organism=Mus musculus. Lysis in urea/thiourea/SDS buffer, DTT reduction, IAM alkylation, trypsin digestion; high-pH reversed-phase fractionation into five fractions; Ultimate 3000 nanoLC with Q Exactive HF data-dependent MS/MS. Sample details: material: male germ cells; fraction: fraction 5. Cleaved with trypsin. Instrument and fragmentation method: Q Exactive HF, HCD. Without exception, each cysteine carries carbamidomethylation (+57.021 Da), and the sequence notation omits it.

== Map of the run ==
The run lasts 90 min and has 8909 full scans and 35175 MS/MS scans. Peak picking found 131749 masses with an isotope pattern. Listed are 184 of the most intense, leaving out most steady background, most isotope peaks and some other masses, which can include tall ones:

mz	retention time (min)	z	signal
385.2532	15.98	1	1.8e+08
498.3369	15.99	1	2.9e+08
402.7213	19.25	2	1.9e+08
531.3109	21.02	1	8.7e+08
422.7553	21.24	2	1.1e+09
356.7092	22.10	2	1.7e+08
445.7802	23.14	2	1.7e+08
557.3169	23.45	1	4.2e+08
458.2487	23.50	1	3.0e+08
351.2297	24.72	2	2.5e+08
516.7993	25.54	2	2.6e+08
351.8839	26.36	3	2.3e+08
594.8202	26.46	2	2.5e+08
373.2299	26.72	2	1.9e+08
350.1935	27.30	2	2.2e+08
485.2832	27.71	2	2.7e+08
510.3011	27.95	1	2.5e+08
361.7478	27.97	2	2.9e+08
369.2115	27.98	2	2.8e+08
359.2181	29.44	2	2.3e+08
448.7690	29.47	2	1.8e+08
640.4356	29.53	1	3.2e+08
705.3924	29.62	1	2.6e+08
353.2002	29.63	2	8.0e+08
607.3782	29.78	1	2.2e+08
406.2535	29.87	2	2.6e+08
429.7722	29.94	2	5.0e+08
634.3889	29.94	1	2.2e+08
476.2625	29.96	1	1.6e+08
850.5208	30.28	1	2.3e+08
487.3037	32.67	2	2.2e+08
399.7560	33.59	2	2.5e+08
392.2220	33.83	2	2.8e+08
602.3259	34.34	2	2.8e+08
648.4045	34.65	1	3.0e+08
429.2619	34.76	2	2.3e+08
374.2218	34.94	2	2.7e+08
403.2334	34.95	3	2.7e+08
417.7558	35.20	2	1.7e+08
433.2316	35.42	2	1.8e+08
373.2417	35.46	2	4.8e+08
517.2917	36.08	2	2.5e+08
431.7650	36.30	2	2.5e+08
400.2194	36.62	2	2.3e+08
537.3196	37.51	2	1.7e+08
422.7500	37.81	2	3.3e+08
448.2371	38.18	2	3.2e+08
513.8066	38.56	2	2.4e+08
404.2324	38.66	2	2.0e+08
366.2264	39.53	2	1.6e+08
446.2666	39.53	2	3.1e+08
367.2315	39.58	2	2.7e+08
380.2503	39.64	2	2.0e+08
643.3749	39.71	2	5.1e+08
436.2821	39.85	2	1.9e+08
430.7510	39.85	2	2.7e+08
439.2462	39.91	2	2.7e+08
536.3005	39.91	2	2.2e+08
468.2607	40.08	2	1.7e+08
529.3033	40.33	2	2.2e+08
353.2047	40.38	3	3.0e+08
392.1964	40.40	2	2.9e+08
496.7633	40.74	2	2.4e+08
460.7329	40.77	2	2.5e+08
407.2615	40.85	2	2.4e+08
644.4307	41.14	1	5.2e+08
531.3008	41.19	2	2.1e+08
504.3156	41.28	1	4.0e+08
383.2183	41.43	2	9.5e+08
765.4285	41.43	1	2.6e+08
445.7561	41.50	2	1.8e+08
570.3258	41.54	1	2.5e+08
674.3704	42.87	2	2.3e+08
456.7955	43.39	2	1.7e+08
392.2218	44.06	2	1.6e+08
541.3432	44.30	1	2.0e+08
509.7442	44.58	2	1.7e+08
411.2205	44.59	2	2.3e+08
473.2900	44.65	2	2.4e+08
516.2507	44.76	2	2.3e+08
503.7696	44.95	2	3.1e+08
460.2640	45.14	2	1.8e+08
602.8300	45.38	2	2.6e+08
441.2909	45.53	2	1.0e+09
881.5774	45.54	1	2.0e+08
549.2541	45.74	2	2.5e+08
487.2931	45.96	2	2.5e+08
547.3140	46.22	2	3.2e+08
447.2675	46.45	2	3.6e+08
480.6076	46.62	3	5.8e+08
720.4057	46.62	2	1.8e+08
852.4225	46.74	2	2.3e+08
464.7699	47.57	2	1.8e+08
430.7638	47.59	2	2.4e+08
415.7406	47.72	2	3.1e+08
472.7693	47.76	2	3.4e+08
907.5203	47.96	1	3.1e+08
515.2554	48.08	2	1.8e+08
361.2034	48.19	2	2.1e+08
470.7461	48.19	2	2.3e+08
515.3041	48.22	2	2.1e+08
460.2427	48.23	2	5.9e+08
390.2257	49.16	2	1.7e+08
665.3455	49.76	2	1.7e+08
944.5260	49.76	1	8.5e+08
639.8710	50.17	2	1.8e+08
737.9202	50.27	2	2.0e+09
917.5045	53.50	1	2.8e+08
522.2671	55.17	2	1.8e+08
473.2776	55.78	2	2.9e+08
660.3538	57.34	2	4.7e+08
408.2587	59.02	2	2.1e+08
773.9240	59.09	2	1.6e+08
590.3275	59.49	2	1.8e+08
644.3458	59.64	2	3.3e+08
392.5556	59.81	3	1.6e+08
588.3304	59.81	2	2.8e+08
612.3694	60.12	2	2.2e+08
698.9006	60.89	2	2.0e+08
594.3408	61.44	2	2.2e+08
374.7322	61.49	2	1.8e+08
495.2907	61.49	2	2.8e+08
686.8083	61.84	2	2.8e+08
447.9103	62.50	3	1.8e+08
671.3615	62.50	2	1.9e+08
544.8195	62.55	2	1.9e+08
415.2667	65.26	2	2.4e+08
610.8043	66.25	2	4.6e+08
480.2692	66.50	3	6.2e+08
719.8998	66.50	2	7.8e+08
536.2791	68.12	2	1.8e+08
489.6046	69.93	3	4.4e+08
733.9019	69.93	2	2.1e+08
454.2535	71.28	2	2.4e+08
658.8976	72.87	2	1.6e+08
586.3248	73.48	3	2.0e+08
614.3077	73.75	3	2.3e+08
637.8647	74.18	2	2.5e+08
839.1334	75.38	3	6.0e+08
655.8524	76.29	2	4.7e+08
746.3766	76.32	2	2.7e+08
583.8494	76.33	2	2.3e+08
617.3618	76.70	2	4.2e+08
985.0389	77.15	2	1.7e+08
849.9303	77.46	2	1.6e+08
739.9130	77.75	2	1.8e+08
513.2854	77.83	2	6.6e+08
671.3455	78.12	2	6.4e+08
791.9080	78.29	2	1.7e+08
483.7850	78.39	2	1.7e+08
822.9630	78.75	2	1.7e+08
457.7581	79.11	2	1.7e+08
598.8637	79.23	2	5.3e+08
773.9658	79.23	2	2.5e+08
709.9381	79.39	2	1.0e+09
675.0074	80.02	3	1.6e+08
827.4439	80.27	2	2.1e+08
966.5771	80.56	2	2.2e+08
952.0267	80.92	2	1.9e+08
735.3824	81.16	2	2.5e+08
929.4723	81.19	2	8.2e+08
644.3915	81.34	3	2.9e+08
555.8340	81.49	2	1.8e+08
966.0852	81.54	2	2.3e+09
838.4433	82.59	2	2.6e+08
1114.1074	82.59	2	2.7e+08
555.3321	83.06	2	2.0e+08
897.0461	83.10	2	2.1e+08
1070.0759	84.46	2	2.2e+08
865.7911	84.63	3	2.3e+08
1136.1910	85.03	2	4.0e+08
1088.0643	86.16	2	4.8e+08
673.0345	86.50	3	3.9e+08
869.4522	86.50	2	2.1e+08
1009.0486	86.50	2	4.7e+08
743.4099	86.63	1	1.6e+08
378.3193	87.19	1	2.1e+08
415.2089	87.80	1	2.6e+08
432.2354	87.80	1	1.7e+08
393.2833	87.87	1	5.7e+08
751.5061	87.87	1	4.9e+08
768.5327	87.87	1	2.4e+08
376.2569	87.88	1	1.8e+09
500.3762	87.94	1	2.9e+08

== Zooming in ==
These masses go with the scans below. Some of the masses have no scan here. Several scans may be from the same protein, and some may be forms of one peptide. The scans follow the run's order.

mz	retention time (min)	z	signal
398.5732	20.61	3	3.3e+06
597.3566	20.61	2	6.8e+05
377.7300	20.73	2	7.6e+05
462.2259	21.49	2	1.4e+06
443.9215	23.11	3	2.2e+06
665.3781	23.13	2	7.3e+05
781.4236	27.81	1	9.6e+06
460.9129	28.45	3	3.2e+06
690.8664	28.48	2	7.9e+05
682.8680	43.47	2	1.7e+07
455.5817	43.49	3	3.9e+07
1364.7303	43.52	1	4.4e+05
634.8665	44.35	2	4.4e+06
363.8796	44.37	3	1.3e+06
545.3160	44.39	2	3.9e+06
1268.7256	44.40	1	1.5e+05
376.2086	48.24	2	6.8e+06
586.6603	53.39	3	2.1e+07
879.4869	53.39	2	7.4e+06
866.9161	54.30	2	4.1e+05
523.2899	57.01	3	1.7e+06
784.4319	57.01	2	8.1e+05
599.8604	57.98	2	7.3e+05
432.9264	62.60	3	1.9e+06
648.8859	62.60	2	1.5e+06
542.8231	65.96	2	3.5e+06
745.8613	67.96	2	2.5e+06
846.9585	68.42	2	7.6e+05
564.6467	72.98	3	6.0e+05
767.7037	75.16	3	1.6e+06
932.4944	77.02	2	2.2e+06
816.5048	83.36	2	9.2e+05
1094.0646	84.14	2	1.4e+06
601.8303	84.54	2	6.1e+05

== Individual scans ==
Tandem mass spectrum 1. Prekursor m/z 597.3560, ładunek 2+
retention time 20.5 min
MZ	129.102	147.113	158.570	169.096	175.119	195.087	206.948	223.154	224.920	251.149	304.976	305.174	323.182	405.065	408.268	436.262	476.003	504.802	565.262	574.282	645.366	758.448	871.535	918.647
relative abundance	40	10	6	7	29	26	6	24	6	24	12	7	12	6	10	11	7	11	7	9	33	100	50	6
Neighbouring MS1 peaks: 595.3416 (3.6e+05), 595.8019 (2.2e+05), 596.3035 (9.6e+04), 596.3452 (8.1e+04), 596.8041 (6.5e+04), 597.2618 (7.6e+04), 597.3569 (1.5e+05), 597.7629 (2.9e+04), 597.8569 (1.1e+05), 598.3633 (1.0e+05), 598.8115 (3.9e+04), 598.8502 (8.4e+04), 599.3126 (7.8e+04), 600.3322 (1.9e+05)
Fragment matches: 758.448 y6, 871.535 y7, 645.366 y5, 175.119 y1, 195.087 int. GH, 223.154 int. HI-CO, 251.149 int. HI, 323.182 b3, 436.262 b4, 504.802 y8++, 408.268 a4, 305.174 b3-H2O, 169.096 b2-NH3
Ranked matches:
1. KGHIITLQQR (high)
Source protein: Structural maintenance of chromosomes protein 6 (Smc6, Q924W5)

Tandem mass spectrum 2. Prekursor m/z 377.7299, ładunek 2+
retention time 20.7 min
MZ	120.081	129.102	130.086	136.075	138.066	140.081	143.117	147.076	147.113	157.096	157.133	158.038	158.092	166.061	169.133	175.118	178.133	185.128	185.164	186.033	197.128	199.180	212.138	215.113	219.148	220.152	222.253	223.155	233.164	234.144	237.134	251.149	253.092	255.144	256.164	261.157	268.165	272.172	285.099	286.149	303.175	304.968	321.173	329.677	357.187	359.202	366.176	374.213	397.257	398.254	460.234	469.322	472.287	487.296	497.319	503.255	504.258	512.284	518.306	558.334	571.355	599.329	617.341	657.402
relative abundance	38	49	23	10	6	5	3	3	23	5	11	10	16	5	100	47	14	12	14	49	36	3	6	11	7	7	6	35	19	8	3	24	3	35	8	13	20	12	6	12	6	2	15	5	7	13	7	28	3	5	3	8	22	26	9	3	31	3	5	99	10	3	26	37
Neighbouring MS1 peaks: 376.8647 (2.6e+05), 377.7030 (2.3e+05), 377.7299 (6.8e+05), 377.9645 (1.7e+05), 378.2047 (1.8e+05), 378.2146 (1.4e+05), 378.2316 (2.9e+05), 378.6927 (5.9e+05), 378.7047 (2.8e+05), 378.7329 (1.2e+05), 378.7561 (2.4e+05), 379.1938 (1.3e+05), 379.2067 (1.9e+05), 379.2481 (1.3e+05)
Fragment matches: 169.133 a2, 558.334 y6, 175.118 y1, 657.402 y7, 197.128 b2, 374.213 y4, 487.296 y5, 268.165 b3, 158.092 y1-NH3, 185.128 int. AI, 286.149 y3-NH3, 157.133 int. AI-CO, 215.113 y2-NH3, 256.164 int. AIA, 357.187 y4-NH3, 303.175 y3
Ranked matches:
1. PVAIAAGR (high)
Source protein: Glutathione reductase, mitochondrial (Gsr, P47791)

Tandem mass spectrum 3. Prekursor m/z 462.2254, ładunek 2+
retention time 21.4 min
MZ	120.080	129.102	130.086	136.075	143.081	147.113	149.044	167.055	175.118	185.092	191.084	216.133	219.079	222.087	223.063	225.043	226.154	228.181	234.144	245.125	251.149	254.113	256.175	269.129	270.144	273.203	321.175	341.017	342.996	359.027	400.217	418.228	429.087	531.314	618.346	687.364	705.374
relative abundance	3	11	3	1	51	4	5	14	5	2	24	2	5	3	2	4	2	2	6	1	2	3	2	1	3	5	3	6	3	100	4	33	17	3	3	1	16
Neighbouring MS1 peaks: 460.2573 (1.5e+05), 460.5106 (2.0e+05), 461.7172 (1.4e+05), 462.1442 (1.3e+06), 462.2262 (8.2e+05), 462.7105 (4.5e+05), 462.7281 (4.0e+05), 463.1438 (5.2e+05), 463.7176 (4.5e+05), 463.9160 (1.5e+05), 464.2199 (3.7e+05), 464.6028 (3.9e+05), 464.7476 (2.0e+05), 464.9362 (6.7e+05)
Fragment matches: 418.228 y4, 191.084 a2, 705.374 y7, 129.102 y1-H2O, 234.144 y2, 219.079 b2, 400.217 y4-H2O, 147.113 y1, 321.175 y3, 531.314 y5, 130.086 y1-NH3, 618.346 y6, 216.133 y2-H2O, 687.364 y7-H2O
Ranked matches:
1. SMSSLPSSK (high)
Source protein: Structural maintenance of chromosomes protein 6 (Smc6, Q924W5)

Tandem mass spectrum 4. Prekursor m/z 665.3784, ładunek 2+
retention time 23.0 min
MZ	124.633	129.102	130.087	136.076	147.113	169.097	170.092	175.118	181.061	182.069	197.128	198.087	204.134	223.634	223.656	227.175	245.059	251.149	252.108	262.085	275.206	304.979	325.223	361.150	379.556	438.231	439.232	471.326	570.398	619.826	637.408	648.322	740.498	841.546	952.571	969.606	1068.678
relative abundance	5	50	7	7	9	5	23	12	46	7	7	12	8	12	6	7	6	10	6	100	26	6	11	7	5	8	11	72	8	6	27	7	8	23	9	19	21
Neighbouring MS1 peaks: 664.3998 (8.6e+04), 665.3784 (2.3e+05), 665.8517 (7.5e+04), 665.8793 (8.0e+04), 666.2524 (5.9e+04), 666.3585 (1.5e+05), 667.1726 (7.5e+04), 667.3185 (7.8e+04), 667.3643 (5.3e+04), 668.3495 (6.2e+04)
Fragment matches: 262.085 b2, 471.326 y4, 129.102 y1-H2O, 275.206 y2, 841.546 y8, 1068.678 y10, 969.606 y9, 198.087 b2-CH4SO, 325.223 int. PVK, 147.113 y1, 952.571 y9-NH3, 740.498 y7, 570.398 y5, 361.150 b3, 197.128 int. VP, 130.087 y1-NH3, 245.059 b2-NH3
Ranked matches:
1. NM(ox)VQTAVVPVKK (high)
Source protein: Nuclear inhibitor of protein phosphatase 1 (Ppp1r8, Q8R3G1)

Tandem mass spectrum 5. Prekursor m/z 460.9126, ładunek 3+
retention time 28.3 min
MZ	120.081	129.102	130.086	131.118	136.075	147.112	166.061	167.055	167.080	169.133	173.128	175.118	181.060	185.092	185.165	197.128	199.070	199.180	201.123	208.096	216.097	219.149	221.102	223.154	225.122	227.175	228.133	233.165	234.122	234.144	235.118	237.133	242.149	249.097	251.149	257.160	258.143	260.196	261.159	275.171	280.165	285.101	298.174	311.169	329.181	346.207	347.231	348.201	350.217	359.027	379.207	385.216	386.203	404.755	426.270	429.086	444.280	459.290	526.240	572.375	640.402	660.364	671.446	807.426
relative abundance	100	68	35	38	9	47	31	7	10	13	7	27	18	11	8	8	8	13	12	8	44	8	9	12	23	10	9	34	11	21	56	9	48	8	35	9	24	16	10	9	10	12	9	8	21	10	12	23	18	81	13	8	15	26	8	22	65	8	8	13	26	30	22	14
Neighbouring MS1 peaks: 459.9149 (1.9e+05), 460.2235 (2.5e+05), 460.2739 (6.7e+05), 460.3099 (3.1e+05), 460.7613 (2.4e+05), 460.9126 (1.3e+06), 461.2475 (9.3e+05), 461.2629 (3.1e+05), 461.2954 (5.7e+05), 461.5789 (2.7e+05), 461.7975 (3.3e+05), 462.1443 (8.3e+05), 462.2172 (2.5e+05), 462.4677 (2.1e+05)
Fragment matches: 129.102 y1-H2O, 444.280 y4, 147.112 y1, 216.097 b2, 130.086 y1-NH3, 640.402 y6, 329.181 b3, 260.196 y2, 379.207 int. LQH, 347.231 y3, 280.165 int. PSI-H2O, 298.174 int. PSI, 199.070 b2-NH3, 311.169 b3-H2O, 385.216 y7-H2O++, 426.270 y4-H2O, 526.240 int. LQHM(ox)
Ranked matches:
1. SQLQHM(ox)PVPSIK (high)
Source protein: Replication protein A 32 kDa subunit (Rpa2, Q62193)
Further peaks fit a co-eluting peptide: IHVILAQK, charge 2, m/z 461.30; its peaks: 251.149 b2, 275.171 y2, 346.207 y3, 350.217 b3, 459.290 y4, 572.375 y5, 671.446 y6

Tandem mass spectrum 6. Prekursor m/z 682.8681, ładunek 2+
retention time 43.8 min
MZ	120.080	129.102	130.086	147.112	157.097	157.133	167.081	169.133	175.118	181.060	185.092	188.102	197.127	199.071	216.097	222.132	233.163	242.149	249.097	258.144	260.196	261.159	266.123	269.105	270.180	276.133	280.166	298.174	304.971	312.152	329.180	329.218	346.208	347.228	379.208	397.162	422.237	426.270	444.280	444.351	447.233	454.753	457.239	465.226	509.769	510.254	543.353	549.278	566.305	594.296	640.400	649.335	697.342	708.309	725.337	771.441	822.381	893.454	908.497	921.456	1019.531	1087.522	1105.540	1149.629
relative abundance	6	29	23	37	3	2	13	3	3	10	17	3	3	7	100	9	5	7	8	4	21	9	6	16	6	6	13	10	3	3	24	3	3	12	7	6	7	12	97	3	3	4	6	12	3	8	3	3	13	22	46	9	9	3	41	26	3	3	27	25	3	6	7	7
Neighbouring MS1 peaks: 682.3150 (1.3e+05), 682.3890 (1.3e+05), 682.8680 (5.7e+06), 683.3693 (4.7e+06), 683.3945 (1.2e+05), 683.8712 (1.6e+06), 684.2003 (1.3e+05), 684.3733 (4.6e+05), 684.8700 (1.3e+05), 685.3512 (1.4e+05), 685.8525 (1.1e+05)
Against scan 5, the neutral mass is about 15.99 Da lighter. Shared peaks include scan 5's b2, b3, y1, y2, y3, y4 and y6.
Fragment matches: 216.097 b2, 444.280 y4, 640.400 y6, 725.337 b6, 147.112 y1, 129.102 y1-H2O, 908.497 y8, 771.441 y7, 921.456 b8, 329.180 b3, 130.086 y1-NH3, 594.296 b5, 260.196 y2, 185.092 int. PS, 269.105 int. HM, 280.166 int. PSI-H2O, 566.305 a5, 167.081 int. PS-H2O, 347.228 y3, 426.270 y4-H2O, 465.226 int. HMPV, 298.174 int. PSI, 697.342 a6, 379.208 int. LQH, 199.071 b2-NH3, 1105.540 b10, 242.149 int. QL, 266.123 int. QH, 397.162 int. QHM, 457.239 b4, 1087.522 b10-H2O, 454.753 y8++, 822.381 b7, 708.309 b6-NH3, 157.097 int. PS-CO, 1019.531 y9-NH3, 197.127 int. PV, 169.133 int. PV-CO, 188.102 a2, 312.152 b3-NH3, 329.218 y3-H2O, 543.353 y5
Ranked matches:
1. SQLQHMPVPSIK (high)
Source protein: Replication protein A 32 kDa subunit (Rpa2, Q62193)

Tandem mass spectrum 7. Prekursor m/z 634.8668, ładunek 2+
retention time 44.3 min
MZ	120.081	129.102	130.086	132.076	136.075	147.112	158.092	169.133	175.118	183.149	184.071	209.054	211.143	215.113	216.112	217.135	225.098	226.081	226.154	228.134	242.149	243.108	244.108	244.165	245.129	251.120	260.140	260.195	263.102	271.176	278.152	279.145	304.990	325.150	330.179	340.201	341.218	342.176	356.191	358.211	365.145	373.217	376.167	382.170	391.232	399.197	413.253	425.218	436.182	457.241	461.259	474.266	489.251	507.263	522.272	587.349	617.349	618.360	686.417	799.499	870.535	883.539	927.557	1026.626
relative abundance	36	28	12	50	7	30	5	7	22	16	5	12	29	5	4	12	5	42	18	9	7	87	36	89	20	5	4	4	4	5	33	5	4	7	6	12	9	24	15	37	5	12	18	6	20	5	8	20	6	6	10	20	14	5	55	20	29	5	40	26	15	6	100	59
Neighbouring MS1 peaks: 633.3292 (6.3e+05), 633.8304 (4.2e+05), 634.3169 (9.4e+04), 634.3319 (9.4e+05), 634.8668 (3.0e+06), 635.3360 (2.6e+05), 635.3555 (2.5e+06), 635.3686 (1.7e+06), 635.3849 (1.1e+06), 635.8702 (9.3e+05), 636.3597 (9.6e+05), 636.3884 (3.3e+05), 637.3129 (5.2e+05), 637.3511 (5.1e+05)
Fragment matches: 927.557 y9, 243.108 b2, 1026.626 y10, 226.081 b2-NH3, 686.417 y6, 799.499 y7, 342.176 b3, 175.118 y1, 587.349 y5, 474.266 y4, 356.191 y3-NH3, 870.535 y8, 373.217 y3, 228.134 int. QV, 341.218 int. VGAI, 325.150 b3-NH3, 242.149 int. GAI, 457.241 y4-NH3, 382.170 b4-NH3, 225.098 b2-H2O, 215.113 a2, 399.197 b4, 158.092 y1-NH3
Ranked matches:
1. NQVGAIVITPTR (high)
Source protein: ATP-dependent RNA helicase DDX55 (Ddx55, Q6ZPL9)

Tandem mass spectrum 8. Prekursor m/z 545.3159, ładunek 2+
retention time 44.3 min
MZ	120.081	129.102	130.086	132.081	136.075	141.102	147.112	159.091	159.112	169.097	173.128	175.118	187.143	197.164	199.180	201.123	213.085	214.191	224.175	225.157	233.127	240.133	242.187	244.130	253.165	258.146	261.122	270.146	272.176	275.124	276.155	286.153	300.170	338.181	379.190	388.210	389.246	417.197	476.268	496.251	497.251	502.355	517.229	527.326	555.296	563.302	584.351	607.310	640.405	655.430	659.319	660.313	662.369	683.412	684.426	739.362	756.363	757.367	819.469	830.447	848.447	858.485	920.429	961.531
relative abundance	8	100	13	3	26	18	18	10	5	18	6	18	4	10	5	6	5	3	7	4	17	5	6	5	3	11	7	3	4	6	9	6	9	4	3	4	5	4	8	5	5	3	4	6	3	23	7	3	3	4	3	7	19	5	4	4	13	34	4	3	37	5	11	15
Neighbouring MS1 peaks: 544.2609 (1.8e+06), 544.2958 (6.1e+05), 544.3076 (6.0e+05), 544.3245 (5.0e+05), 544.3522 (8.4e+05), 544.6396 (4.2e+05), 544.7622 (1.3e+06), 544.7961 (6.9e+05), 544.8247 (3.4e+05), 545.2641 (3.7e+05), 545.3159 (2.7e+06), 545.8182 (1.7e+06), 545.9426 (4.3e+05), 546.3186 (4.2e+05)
Fragment matches: 129.102 y1-H2O, 848.447 y7, 563.302 y5, 662.369 y6, 147.112 y1, 961.531 y8, 130.086 y1-NH3, 258.146 y2-H2O, 159.091 imm. W, 276.155 y2, 476.268 y4, 224.175 b2-H2O, 242.187 b2, 527.326 b4, 417.197 int. SSLE, 225.157 b2-NH3, 214.191 a2
Ranked matches:
1. KLWVSSLEK (high)
Source protein: Cyclic AMP-dependent transcription factor ATF-7 (Atf7, Q3TZR9)

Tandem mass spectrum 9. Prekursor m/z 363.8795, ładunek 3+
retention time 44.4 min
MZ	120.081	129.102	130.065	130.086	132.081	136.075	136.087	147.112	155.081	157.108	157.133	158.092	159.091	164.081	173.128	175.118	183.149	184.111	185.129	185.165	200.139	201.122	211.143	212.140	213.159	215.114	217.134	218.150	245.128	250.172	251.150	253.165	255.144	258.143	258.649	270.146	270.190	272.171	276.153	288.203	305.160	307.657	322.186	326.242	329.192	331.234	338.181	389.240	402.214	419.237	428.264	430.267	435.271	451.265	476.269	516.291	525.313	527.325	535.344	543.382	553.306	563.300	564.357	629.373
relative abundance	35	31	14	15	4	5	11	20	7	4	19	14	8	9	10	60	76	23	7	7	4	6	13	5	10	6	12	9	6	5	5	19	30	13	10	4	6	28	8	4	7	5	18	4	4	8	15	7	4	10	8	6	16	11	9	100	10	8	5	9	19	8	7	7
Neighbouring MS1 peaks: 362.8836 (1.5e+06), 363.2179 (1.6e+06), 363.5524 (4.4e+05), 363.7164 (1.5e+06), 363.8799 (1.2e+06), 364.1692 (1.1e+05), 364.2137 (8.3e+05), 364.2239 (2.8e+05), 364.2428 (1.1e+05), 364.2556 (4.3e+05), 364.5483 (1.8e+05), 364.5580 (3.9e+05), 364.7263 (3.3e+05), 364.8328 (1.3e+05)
The same neutral mass as scan 8, in a different charge state and at about the same time. Recurring here: that scan's b4, y1, y2, y4 and y5.
Fragment matches: 129.102 y1-H2O, 147.112 y1, 130.086 y1-NH3, 258.143 y2-H2O, 476.269 y4, 159.091 imm. W, 563.300 y5, 428.264 b3, 276.153 y2, 527.325 b4, 389.240 y3
Ranked matches:
1. KLWVSSLEK (fairly high)
Source protein: Cyclic AMP-dependent transcription factor ATF-7 (Atf7, Q3TZR9)

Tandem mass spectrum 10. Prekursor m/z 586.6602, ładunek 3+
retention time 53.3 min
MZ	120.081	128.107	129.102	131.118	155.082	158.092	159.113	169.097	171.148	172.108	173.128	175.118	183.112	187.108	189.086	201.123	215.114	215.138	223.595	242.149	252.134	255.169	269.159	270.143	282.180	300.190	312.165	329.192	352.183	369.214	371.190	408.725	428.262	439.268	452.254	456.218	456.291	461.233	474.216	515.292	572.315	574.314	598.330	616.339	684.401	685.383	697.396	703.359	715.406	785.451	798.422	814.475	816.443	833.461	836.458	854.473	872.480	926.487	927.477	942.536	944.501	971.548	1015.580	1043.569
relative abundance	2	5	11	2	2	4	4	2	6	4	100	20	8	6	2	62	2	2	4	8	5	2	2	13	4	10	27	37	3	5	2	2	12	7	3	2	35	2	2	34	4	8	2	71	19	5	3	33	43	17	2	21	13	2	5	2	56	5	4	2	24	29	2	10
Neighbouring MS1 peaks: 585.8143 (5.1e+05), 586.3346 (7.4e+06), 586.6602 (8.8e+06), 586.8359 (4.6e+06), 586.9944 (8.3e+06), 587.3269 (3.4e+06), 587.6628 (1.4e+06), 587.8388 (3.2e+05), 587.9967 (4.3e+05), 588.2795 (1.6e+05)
Fragment matches: 173.128 int. VT-CO, 616.339 y6, 201.123 int. VT, 715.406 y7, 329.192 y3, 515.292 y5, 703.359 b7, 312.165 y3-NH3, 944.501 b9, 814.475 y8, 175.118 y1, 816.443 b8, 428.262 y4, 300.190 int. VVT, 1043.569 b10, 574.314 b6, 183.112 int. VT-H2O, 242.149 int. LQ, 187.108 int. SV, 926.487 b9-H2O, 927.477 b9-NH3, 159.113 int. SV-CO, 158.092 y1-NH3, 282.180 int. VVT-H2O, 352.183 b7++, 697.396 y7-H2O, 169.097 int. SV-H2O, 189.086 int. TS, 461.233 b5, 408.725 b8++, 598.330 y6-H2O, 1015.580 a10, 371.190 int. ELQ, 942.536 y9, 215.114 y2-NH3, 155.082 int. PG
Ranked matches:
1. KTSSGLELQVVTSVPGR (high)
Source protein: Glutathione reductase, mitochondrial (Gsr, P47791)

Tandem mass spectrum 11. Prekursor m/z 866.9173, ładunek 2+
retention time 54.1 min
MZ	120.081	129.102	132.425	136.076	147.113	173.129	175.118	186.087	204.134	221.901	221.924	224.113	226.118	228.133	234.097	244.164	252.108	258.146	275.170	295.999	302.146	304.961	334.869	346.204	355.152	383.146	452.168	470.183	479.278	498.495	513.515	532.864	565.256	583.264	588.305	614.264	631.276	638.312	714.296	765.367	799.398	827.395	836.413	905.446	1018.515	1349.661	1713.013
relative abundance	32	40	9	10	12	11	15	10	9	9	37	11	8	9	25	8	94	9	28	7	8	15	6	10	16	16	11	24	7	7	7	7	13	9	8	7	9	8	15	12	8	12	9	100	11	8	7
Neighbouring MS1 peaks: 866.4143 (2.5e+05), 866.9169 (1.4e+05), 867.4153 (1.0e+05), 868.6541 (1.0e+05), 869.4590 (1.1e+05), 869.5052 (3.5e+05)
Fragment matches: 905.446 y9, 252.108 b3, 129.102 y1-H2O, 275.170 y3, 234.097 b3-H2O, 470.183 b5, 355.152 a4, 383.146 b4, 714.296 b7, 565.256 b6-H2O, 827.395 b8, 147.113 y1, 224.113 a3, 1018.515 y10, 452.168 b5-H2O, 346.204 y4, 136.076 imm. Y, 258.146 y3-NH3, 583.264 b6, 204.134 y2, 588.305 y6
Ranked matches:
1. GGHMSLMLPGYNQAAGK as its M+1 isotope (high)
Source protein: WD repeat-containing protein 7 (Wdr7, Q920I9)

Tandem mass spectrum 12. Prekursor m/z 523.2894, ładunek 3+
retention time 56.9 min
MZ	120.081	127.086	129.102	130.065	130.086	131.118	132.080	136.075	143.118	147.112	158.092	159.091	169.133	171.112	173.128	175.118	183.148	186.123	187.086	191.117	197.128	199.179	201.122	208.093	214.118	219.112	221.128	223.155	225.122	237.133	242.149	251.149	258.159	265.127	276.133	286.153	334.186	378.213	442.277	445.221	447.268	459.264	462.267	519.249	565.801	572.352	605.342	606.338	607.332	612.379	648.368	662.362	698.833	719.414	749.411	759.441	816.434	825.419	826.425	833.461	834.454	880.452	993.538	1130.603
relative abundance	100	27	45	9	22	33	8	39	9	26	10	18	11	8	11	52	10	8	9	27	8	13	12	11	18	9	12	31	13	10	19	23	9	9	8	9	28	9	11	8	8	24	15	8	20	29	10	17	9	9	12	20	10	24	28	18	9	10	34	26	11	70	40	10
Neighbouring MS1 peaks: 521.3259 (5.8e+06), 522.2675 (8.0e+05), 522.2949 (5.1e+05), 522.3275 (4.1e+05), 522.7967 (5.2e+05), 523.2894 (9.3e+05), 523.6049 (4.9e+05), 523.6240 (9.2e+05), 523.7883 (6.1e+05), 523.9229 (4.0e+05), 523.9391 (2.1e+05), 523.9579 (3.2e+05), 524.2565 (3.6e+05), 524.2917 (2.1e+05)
Fragment matches: 880.452 y8, 175.118 y1, 993.538 y9, 334.186 int. PVH, 749.411 y7, 565.801 y10++, 242.149 b2, 606.338 y11-H2O++, 462.267 y4, 225.122 b2-NH3, 648.368 y6, 158.092 y1-NH3, 1130.603 y10, 447.268 int. PVHI
Ranked matches:
1. IQPVHIMTSVSSLR (high)
Source protein: Histone-lysine N-methyltransferase EZH2 (Ezh2, Q61188)

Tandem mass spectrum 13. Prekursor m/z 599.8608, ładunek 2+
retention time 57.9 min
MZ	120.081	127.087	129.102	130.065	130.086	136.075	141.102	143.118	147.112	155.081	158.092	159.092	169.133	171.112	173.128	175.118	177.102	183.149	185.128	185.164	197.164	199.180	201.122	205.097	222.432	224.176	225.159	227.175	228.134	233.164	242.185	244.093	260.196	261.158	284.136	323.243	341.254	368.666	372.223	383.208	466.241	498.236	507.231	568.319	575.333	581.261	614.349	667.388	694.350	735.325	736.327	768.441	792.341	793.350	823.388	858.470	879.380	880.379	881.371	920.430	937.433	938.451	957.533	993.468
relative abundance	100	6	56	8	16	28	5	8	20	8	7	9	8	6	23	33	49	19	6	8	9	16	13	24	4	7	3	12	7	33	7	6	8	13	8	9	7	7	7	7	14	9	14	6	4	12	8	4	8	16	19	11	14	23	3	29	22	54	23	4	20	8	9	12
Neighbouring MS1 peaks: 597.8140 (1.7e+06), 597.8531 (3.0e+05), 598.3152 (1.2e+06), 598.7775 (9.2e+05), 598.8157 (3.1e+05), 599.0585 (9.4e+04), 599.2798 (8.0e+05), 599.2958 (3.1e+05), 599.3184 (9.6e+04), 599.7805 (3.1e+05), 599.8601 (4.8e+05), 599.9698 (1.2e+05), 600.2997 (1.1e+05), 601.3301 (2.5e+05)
Fragment matches: 129.102 y1-H2O, 858.470 y7, 147.112 y1, 130.086 y1-NH3, 159.092 imm. W, 957.533 y8, 323.243 b3-H2O, 260.196 y2, 341.254 b3, 242.185 b2, 224.176 b2-H2O, 575.333 y5, 225.159 b2-NH3
Ranked matches:
1. KLVPWVDTIK (fairly high)
Source protein: Nipped-B-like protein (Nipbl, Q6KCD5)

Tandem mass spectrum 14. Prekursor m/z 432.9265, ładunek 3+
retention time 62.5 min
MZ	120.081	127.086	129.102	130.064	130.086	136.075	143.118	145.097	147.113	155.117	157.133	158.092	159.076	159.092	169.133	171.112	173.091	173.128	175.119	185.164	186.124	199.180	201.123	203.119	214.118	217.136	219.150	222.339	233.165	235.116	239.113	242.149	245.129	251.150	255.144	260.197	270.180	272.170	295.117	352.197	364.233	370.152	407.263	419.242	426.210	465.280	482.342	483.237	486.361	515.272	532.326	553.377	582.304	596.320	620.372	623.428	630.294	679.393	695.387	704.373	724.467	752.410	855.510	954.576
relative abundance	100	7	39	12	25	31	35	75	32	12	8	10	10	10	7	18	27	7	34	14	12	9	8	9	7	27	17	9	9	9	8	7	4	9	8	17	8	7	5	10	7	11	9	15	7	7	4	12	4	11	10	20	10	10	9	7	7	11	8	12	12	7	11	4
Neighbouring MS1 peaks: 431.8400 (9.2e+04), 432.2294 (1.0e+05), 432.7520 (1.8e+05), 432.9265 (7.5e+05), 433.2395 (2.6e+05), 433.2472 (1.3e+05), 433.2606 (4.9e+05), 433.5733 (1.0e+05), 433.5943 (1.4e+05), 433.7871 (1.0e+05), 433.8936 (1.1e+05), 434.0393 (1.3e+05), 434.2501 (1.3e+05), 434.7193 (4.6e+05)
Fragment matches: 145.097 a2, 129.102 y1-H2O, 147.113 y1, 173.091 b2, 130.086 y1-NH3, 260.197 y2, 483.237 int. MTHL, 724.467 y6, 370.152 int. MTH, 855.510 y7, 352.197 int. THL, 270.180 int. GLV, 465.280 int. THLI, 242.149 int. AGL, 623.428 y5, 364.233 int. HLI, 954.576 y8, 486.361 y4
Ranked matches:
1. TAGLVMTHLILK (high)
Source protein: Condensin complex subunit 1 (Ncapd2, Q8K2Z4)

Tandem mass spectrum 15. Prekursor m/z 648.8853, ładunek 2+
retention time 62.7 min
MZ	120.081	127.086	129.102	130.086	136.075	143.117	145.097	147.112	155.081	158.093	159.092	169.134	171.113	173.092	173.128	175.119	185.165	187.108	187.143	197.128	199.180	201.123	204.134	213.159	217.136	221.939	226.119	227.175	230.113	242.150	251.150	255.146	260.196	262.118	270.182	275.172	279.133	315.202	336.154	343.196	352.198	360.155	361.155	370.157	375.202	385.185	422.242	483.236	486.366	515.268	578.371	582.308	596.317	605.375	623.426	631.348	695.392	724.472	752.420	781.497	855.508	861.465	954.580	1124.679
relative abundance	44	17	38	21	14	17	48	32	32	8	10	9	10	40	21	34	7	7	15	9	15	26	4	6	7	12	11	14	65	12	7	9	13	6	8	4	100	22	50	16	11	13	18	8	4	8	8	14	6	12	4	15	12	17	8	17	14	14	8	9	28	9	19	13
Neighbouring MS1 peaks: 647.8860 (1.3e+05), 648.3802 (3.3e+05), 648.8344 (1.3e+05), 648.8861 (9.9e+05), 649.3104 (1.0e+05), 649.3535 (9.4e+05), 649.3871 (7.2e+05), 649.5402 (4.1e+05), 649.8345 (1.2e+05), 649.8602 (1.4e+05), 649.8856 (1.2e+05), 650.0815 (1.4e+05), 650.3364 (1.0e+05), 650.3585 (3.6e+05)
Same neutral mass as scan 14, in a different charge state and at about the same time. Shared peaks include that scan's b2, y1, y2, y4, y5, y6, y7 and y8.
Fragment matches: 230.113 b3, 145.097 a2, 173.092 b2, 129.102 y1-H2O, 155.081 b2-H2O, 147.112 y1, 855.508 y7, 315.202 a4, 130.086 y1-NH3, 954.580 y8, 343.196 b4, 724.472 y6, 483.236 int. MTHL, 1124.679 y10, 260.196 y2, 242.150 int. AGL, 352.198 int. THL, 270.182 int. GLV, 623.426 y5, 486.366 y4
Ranked matches:
1. TAGLVMTHLILK (high)
Source protein: Condensin complex subunit 1 (Ncapd2, Q8K2Z4)

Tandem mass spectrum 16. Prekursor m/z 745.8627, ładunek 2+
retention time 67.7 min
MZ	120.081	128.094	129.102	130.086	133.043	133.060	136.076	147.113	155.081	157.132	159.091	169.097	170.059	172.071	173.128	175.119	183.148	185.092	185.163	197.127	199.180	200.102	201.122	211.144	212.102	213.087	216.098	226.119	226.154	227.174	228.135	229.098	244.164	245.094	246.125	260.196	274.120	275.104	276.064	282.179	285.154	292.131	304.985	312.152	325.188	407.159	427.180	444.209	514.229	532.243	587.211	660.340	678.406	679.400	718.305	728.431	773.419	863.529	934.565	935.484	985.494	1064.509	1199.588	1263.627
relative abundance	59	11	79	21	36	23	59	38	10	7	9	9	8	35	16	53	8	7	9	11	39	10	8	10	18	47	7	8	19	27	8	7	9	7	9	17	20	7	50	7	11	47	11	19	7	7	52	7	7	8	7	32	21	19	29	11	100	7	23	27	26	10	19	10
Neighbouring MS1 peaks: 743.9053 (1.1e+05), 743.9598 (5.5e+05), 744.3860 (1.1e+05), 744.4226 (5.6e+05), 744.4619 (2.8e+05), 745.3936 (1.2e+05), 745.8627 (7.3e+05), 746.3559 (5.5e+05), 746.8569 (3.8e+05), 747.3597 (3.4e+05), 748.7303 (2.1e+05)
Fragment matches: 773.419 b7, 427.180 int. PDVD, 292.131 y2, 133.043 imm. C(cam), 660.340 b6, 718.305 y6, 985.494 b9, 274.120 y2-H2O, 1199.588 b11, 312.152 int. PDV, 226.154 b2, 532.243 int. PTTTM, 587.211 int. PDVDC, 407.159 y3
Ranked matches:
1. KPTTTMIPDVDCL (high)
Source protein: Glutathione reductase, mitochondrial (Gsr, P47791)

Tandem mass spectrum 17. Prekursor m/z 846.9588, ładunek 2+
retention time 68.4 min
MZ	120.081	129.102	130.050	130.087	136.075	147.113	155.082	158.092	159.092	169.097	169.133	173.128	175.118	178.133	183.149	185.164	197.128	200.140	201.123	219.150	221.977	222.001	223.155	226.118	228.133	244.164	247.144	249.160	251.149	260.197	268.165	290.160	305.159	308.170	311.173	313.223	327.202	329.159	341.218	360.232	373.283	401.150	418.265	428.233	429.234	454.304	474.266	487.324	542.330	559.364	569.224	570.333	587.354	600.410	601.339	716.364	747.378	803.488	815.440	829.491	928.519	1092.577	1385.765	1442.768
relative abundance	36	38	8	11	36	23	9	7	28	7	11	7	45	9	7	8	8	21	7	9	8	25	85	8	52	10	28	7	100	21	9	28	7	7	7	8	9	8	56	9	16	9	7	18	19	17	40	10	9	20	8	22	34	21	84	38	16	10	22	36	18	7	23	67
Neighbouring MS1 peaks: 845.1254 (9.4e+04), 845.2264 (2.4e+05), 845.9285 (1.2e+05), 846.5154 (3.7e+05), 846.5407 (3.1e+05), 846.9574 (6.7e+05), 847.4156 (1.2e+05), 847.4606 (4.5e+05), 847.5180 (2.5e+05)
Fragment matches: 251.149 b2, 223.155 a2, 601.339 y6, 1442.768 y14, 228.133 int. IN, 175.118 y1, 474.266 int. VNFL, 716.364 y7, 120.081 imm. F, 290.160 b3-H2O, 815.440 y8, 200.140 int. IN-CO, 928.519 y9, 169.133 int. PV-CO, 268.165 int. LGP, 155.082 int. GP, 197.128 int. PV, 308.170 b3, 1092.577 b10, 158.092 y1-NH3
Ranked matches:
1. HLGPVNFLVN(deam)AAGINR (fairly high)
Source protein: 3-oxoacyl-[acyl-carrier-protein] reductase (Cbr4, Q91VT4)

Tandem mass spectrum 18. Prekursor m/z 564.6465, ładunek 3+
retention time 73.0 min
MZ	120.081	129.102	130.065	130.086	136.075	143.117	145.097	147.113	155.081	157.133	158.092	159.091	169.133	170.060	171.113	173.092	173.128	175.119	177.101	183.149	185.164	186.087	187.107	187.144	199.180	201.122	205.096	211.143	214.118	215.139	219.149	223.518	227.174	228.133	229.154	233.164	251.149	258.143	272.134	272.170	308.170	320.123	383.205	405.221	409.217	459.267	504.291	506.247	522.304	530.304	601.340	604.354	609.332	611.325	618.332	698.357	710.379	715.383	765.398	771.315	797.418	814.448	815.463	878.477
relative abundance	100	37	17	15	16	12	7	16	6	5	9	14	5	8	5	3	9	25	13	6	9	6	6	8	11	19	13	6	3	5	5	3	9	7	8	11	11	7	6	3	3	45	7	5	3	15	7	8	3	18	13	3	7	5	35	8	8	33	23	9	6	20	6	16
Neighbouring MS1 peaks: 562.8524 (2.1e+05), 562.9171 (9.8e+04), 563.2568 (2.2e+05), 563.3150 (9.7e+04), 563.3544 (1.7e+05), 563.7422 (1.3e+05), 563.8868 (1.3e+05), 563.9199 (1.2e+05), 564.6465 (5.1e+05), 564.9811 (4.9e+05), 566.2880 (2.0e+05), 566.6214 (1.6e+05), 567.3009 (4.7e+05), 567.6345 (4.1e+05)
Compared with scan 17, this peptide measures about 0.99 Da lighter. The peaks in common include that scan's b2, b3, y1 and y6. Shifted by that mass: scan 17's y7 to 715.383, y8 to 814.448.
Fragment matches: 120.081 imm. F, 618.332 b6, 715.383 y7, 175.119 y1, 765.398 b7, 814.448 y8, 530.304 y5, 878.477 b8, 459.267 y4, 601.340 y6, 143.117 int. LG-CO, 251.149 b2, 158.092 y1-NH3, 698.357 y7-NH3, 504.291 b5, 228.133 int. IN, 383.205 b7++, 155.081 int. GP, 272.134 y2-NH3, 186.087 int. NA, 797.418 y8-NH3, 171.113 int. LG, 405.221 b4, 308.170 b3, 214.118 int. VN
Ranked matches:
1. HLGPVNFLVNAAGINR (high)
Source protein: 3-oxoacyl-[acyl-carrier-protein] reductase (Cbr4, Q91VT4)
Further peaks fit a co-eluting peptide: FHQDWGPITSISFR, charge 3, m/z 564.28; its peaks: 409.217 y3, 522.304 y4, 609.332 y5, 710.379 y6, 771.315 b6

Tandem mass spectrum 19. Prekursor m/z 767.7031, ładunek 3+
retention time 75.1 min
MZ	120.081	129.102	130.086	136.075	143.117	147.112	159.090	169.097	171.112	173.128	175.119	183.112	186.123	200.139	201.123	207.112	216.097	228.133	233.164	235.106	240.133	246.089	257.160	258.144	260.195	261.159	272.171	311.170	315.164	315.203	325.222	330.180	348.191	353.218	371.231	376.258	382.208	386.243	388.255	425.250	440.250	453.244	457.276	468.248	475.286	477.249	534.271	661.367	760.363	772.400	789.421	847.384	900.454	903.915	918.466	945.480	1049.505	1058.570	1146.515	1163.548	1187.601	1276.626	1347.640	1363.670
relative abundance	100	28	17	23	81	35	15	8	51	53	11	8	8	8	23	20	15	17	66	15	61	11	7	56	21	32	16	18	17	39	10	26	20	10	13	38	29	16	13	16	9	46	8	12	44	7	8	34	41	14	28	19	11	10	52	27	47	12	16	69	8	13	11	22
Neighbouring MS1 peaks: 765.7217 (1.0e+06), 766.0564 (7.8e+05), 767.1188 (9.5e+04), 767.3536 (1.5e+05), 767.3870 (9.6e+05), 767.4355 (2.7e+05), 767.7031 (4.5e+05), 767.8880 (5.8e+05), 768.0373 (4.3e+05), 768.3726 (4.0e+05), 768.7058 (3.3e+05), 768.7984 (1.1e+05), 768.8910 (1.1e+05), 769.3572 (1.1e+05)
Fragment matches: 120.081 imm. F, 233.164 a2, 258.144 y2-NH3, 760.363 y6, 147.112 y1, 261.159 b2, 129.102 y1-H2O, 945.480 y8, 330.180 b3-H2O, 348.191 b3, 847.384 y15++, 130.086 y1-NH3, 228.133 int. IGG, 216.097 int. GGT, 1058.570 y9, 1347.640 y11, 903.915 y16++, 534.271 y4, 1187.601 y10, 257.160 y2-H2O, 477.249 b4-H2O
Ranked matches:
1. FLSFIGGTMCEIGKPEMQQK (high)
Source protein: S1 RNA-binding domain-containing protein 1 (Srbd1, Q497V5)

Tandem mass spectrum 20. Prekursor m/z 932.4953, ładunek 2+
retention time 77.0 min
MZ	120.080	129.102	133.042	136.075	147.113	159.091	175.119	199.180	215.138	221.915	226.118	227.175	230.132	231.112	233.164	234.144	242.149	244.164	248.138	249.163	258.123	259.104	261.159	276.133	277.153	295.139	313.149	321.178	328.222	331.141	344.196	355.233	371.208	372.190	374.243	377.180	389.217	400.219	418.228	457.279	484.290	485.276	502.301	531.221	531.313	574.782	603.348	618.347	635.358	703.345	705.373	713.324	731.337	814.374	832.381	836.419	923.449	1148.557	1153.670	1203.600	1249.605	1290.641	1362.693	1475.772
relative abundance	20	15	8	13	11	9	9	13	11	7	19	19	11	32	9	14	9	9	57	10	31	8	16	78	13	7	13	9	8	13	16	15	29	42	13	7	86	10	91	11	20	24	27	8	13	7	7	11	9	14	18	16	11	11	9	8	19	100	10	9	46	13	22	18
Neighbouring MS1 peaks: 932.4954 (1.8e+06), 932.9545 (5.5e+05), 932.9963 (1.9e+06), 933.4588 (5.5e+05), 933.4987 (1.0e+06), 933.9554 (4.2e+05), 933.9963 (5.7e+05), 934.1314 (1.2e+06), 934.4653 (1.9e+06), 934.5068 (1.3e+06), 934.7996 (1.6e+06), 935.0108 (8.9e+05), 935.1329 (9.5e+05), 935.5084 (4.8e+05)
Against scan 3, this peptide measures about 940.54 Da heavier. The peaks in common include scan 3's y1, y2, y3, y4, y5, y6 and y7.
Fragment matches: 1148.557 y11, 418.228 y4, 389.217 b3, 276.133 b2, 248.138 a2, 1249.605 y12, 372.190 b3-NH3, 258.123 b2-H2O, 371.208 b3-H2O, 502.301 b4, 485.276 b4-NH3, 1362.693 y13, 484.290 b4-H2O, 120.080 imm. F, 226.118 int. PQ, 227.175 int. IL, 923.449 y9, 705.373 y7, 1475.772 y14, 261.159 int. FI, 129.102 y1-H2O, 234.144 y2, 199.180 int. IL-CO, 374.243 int. FIL, 531.313 y5, 313.149 int. PQS, 215.138 int. LT, 618.347 y6, 147.113 y1, 400.219 y4-H2O, 233.164 int. FI-CO, 321.178 y3, 531.221 int. PQSMS, 328.222 int. LLT, 259.104 b2-NH3, 836.419 y8, 574.782 y11++, 295.139 int. PQS-H2O
Ranked matches:
1. QFILLTPQSMSSLPSSK (high)
Source protein: Structural maintenance of chromosomes protein 6 (Smc6, Q924W5)

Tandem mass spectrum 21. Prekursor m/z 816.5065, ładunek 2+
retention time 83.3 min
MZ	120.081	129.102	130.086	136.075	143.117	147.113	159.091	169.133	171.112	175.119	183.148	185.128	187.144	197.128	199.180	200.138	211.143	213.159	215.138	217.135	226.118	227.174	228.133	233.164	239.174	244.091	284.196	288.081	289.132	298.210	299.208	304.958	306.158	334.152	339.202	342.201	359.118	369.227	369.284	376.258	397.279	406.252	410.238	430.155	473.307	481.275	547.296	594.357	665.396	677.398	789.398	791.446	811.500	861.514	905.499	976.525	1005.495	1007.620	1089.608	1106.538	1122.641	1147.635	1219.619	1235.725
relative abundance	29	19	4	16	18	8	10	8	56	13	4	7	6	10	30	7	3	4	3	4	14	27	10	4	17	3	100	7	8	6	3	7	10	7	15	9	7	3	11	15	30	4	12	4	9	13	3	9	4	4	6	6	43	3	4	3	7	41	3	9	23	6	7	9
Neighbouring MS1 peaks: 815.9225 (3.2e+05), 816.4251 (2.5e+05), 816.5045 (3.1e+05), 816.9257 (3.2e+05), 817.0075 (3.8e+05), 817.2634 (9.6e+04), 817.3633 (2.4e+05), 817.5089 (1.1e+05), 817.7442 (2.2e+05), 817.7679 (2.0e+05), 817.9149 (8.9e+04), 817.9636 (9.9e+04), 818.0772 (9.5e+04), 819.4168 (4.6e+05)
Fragment matches: 284.196 b3, 171.112 b2, 811.500 y8, 1007.620 y10, 397.279 b4, 199.180 int. LL-CO, 227.174 int. LL, 1122.641 y11, 129.102 y1-H2O, 143.117 a2, 339.202 int. PQI, 226.118 int. PQ, 481.275 int. PQIAA, 410.238 int. PQIA, 369.284 a4, 197.128 int. PV, 342.201 int. LID, 594.357 int. PQIAAL, 1235.725 y12, 473.307 y5, 147.113 y1, 169.133 int. PV-CO, 200.138 y2-H2O, 185.128 int. IA, 213.159 int. VL, 406.252 y8++, 130.086 y1-NH3
Ranked matches:
1. AVLLIDPVPQIAALAK (high)
Source protein: Condensin complex subunit 1 (Ncapd2, Q8K2Z4)

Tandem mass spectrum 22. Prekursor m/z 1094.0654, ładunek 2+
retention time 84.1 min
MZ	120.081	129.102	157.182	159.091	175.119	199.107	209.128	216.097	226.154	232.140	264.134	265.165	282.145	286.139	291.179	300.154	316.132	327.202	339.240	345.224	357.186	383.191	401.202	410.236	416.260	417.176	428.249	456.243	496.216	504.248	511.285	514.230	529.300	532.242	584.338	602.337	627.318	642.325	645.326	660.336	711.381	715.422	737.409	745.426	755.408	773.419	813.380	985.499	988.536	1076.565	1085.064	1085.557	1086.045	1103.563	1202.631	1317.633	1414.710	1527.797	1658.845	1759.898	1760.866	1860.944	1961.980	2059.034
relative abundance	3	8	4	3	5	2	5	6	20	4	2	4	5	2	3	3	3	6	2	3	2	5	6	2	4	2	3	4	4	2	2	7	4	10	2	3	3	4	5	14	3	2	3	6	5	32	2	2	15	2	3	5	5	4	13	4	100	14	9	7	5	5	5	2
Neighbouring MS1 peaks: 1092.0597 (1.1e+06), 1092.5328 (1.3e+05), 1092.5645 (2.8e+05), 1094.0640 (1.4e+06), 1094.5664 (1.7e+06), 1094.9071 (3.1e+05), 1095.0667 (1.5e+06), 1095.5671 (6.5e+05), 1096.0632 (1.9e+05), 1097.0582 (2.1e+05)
Relative to scan 16, the neutral mass is about 696.41 Da heavier. Recurring here: that scan's b2, b6, b7 and b9. Moved by the same mass: that scan's y2 to 988.536 (y8 here), y3 to 1103.563 (y9 here), y6 to 1414.710 (y12 here).
Fragment matches: 1414.710 y12, 773.419 b7, 226.154 b2, 988.536 y8, 1527.797 y13, 660.336 b6, 1202.631 y10, 532.242 int. PTTTM, 1658.845 y14, 745.426 a7, 327.202 b3, 401.202 int. PTTT, 755.408 b7-H2O, 209.128 b2-NH3, 1085.557 precursor-NH3++, 1961.980 y17, 1860.944 y16, 282.145 int. PTT-H2O, 645.326 int. PTTTMI, 175.119 y1, 416.260 y4, 1103.563 y9, 232.140 y2, 642.325 b6-H2O, 529.300 b5, 602.337 y5, 428.249 b4, 300.154 int. PTT, 1085.064 precursor-H2O++, 345.224 y3, 159.091 imm. W, 715.422 y6, 410.236 b4-H2O, 2059.034 y18, 199.107 int. PT, 985.499 b9, 511.285 b5-H2O
Ranked matches:
1. KPTTTMIPDVDCLLWAIGR (high)
Source protein: Glutathione reductase, mitochondrial (Gsr, P47791)

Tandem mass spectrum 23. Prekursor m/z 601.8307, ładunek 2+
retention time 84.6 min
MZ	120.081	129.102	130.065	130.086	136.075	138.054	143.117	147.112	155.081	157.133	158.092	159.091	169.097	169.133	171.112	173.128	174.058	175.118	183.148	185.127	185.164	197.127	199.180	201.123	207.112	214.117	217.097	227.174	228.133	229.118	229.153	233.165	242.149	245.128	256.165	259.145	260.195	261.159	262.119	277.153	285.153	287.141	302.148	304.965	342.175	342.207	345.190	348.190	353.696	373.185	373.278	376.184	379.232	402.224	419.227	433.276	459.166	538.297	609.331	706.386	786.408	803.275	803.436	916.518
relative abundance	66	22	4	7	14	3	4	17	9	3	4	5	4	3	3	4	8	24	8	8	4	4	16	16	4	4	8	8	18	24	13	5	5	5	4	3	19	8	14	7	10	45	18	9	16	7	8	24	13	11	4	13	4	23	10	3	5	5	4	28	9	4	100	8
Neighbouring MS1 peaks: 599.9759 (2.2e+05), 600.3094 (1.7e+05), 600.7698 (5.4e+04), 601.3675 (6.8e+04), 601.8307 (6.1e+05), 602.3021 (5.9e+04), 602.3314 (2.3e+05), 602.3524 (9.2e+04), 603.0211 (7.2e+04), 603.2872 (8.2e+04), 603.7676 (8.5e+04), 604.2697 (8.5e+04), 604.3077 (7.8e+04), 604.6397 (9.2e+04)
Fragment matches: 803.436 y7, 287.141 b2, 706.386 y6, 175.118 y1, 348.190 int. ALY, 402.224 y7++, 136.075 imm. Y, 353.696 y6++, 786.408 y7-NH3, 174.058 b1, 916.518 y8, 538.297 y4, 609.331 y5, 379.232 int. LPPA, 158.092 y1-NH3, 259.145 a2
Ranked matches:
1. (ac)-MLLPPALYSR (high)
Source protein: Zinc finger protein 511 (Znf511, Q6P0X2)

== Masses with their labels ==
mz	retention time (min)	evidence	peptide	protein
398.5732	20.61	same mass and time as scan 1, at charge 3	KGHIITLQQR	Smc6
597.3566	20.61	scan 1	KGHIITLQQR	Smc6
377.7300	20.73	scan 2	PVAIAAGR	Gsr
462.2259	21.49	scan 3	SMSSLPSSK	Smc6
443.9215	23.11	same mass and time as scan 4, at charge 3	NM(ox)VQTAVVPVKK	Ppp1r8
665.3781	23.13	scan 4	NM(ox)VQTAVVPVKK	Ppp1r8
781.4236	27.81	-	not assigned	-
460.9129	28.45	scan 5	SQLQHM(ox)PVPSIK	Rpa2
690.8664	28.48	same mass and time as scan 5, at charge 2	SQLQHM(ox)PVPSIK	Rpa2
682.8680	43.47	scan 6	SQLQHMPVPSIK	Rpa2
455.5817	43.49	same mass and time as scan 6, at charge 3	SQLQHMPVPSIK	Rpa2
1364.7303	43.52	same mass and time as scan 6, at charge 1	SQLQHMPVPSIK	Rpa2
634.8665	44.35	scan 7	NQVGAIVITPTR	Ddx55
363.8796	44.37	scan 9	KLWVSSLEK	Atf7
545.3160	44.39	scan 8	KLWVSSLEK	Atf7
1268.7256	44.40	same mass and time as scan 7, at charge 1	NQVGAIVITPTR	Ddx55
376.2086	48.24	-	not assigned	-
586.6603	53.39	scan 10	KTSSGLELQVVTSVPGR	Gsr
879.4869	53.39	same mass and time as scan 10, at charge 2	KTSSGLELQVVTSVPGR	Gsr
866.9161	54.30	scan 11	GGHMSLMLPGYNQAAGK as its M+1 isotope	Wdr7
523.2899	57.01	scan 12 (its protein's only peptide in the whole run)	IQPVHIMTSVSSLR	Ezh2 (rests on one peptide)
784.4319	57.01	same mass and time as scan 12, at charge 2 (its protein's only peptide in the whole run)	IQPVHIMTSVSSLR	Ezh2 (rests on one peptide)
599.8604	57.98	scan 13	KLVPWVDTIK	Nipbl
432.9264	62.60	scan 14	TAGLVMTHLILK	Ncapd2
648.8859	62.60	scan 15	TAGLVMTHLILK	Ncapd2
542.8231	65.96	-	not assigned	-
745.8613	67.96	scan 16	KPTTTMIPDVDCL	Gsr
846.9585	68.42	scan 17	HLGPVNFLVN(deam)AAGINR	Cbr4
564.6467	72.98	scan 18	HLGPVNFLVNAAGINR	Cbr4
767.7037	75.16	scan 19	FLSFIGGTMCEIGKPEMQQK	Srbd1
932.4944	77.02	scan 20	QFILLTPQSMSSLPSSK	Smc6
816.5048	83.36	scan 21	AVLLIDPVPQIAALAK	Ncapd2
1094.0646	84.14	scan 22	KPTTTMIPDVDCLLWAIGR	Gsr
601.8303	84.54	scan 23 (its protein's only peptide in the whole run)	(ac)-MLLPPALYSR	Znf511 (rests on one peptide)

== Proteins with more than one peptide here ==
- Scans 1, 3 and 20: 3 peptides of Structural maintenance of chromosomes protein 6 (Smc6, Q924W5). These scans cover residues 685-694 and 1050-1066 of its 1097 residues.
- Scans 2, 10, 16 and 22: 4 peptides of Glutathione reductase, mitochondrial (Gsr, P47791). These scans cover residues 278-313 and 362-369 of its 500 residues.
- Scans 14, 15 and 21: 2 peptides of Condensin complex subunit 1 (Ncapd2, Q8K2Z4). These scans cover residues 1101-1112 and 1125-1140 of its 1392 residues.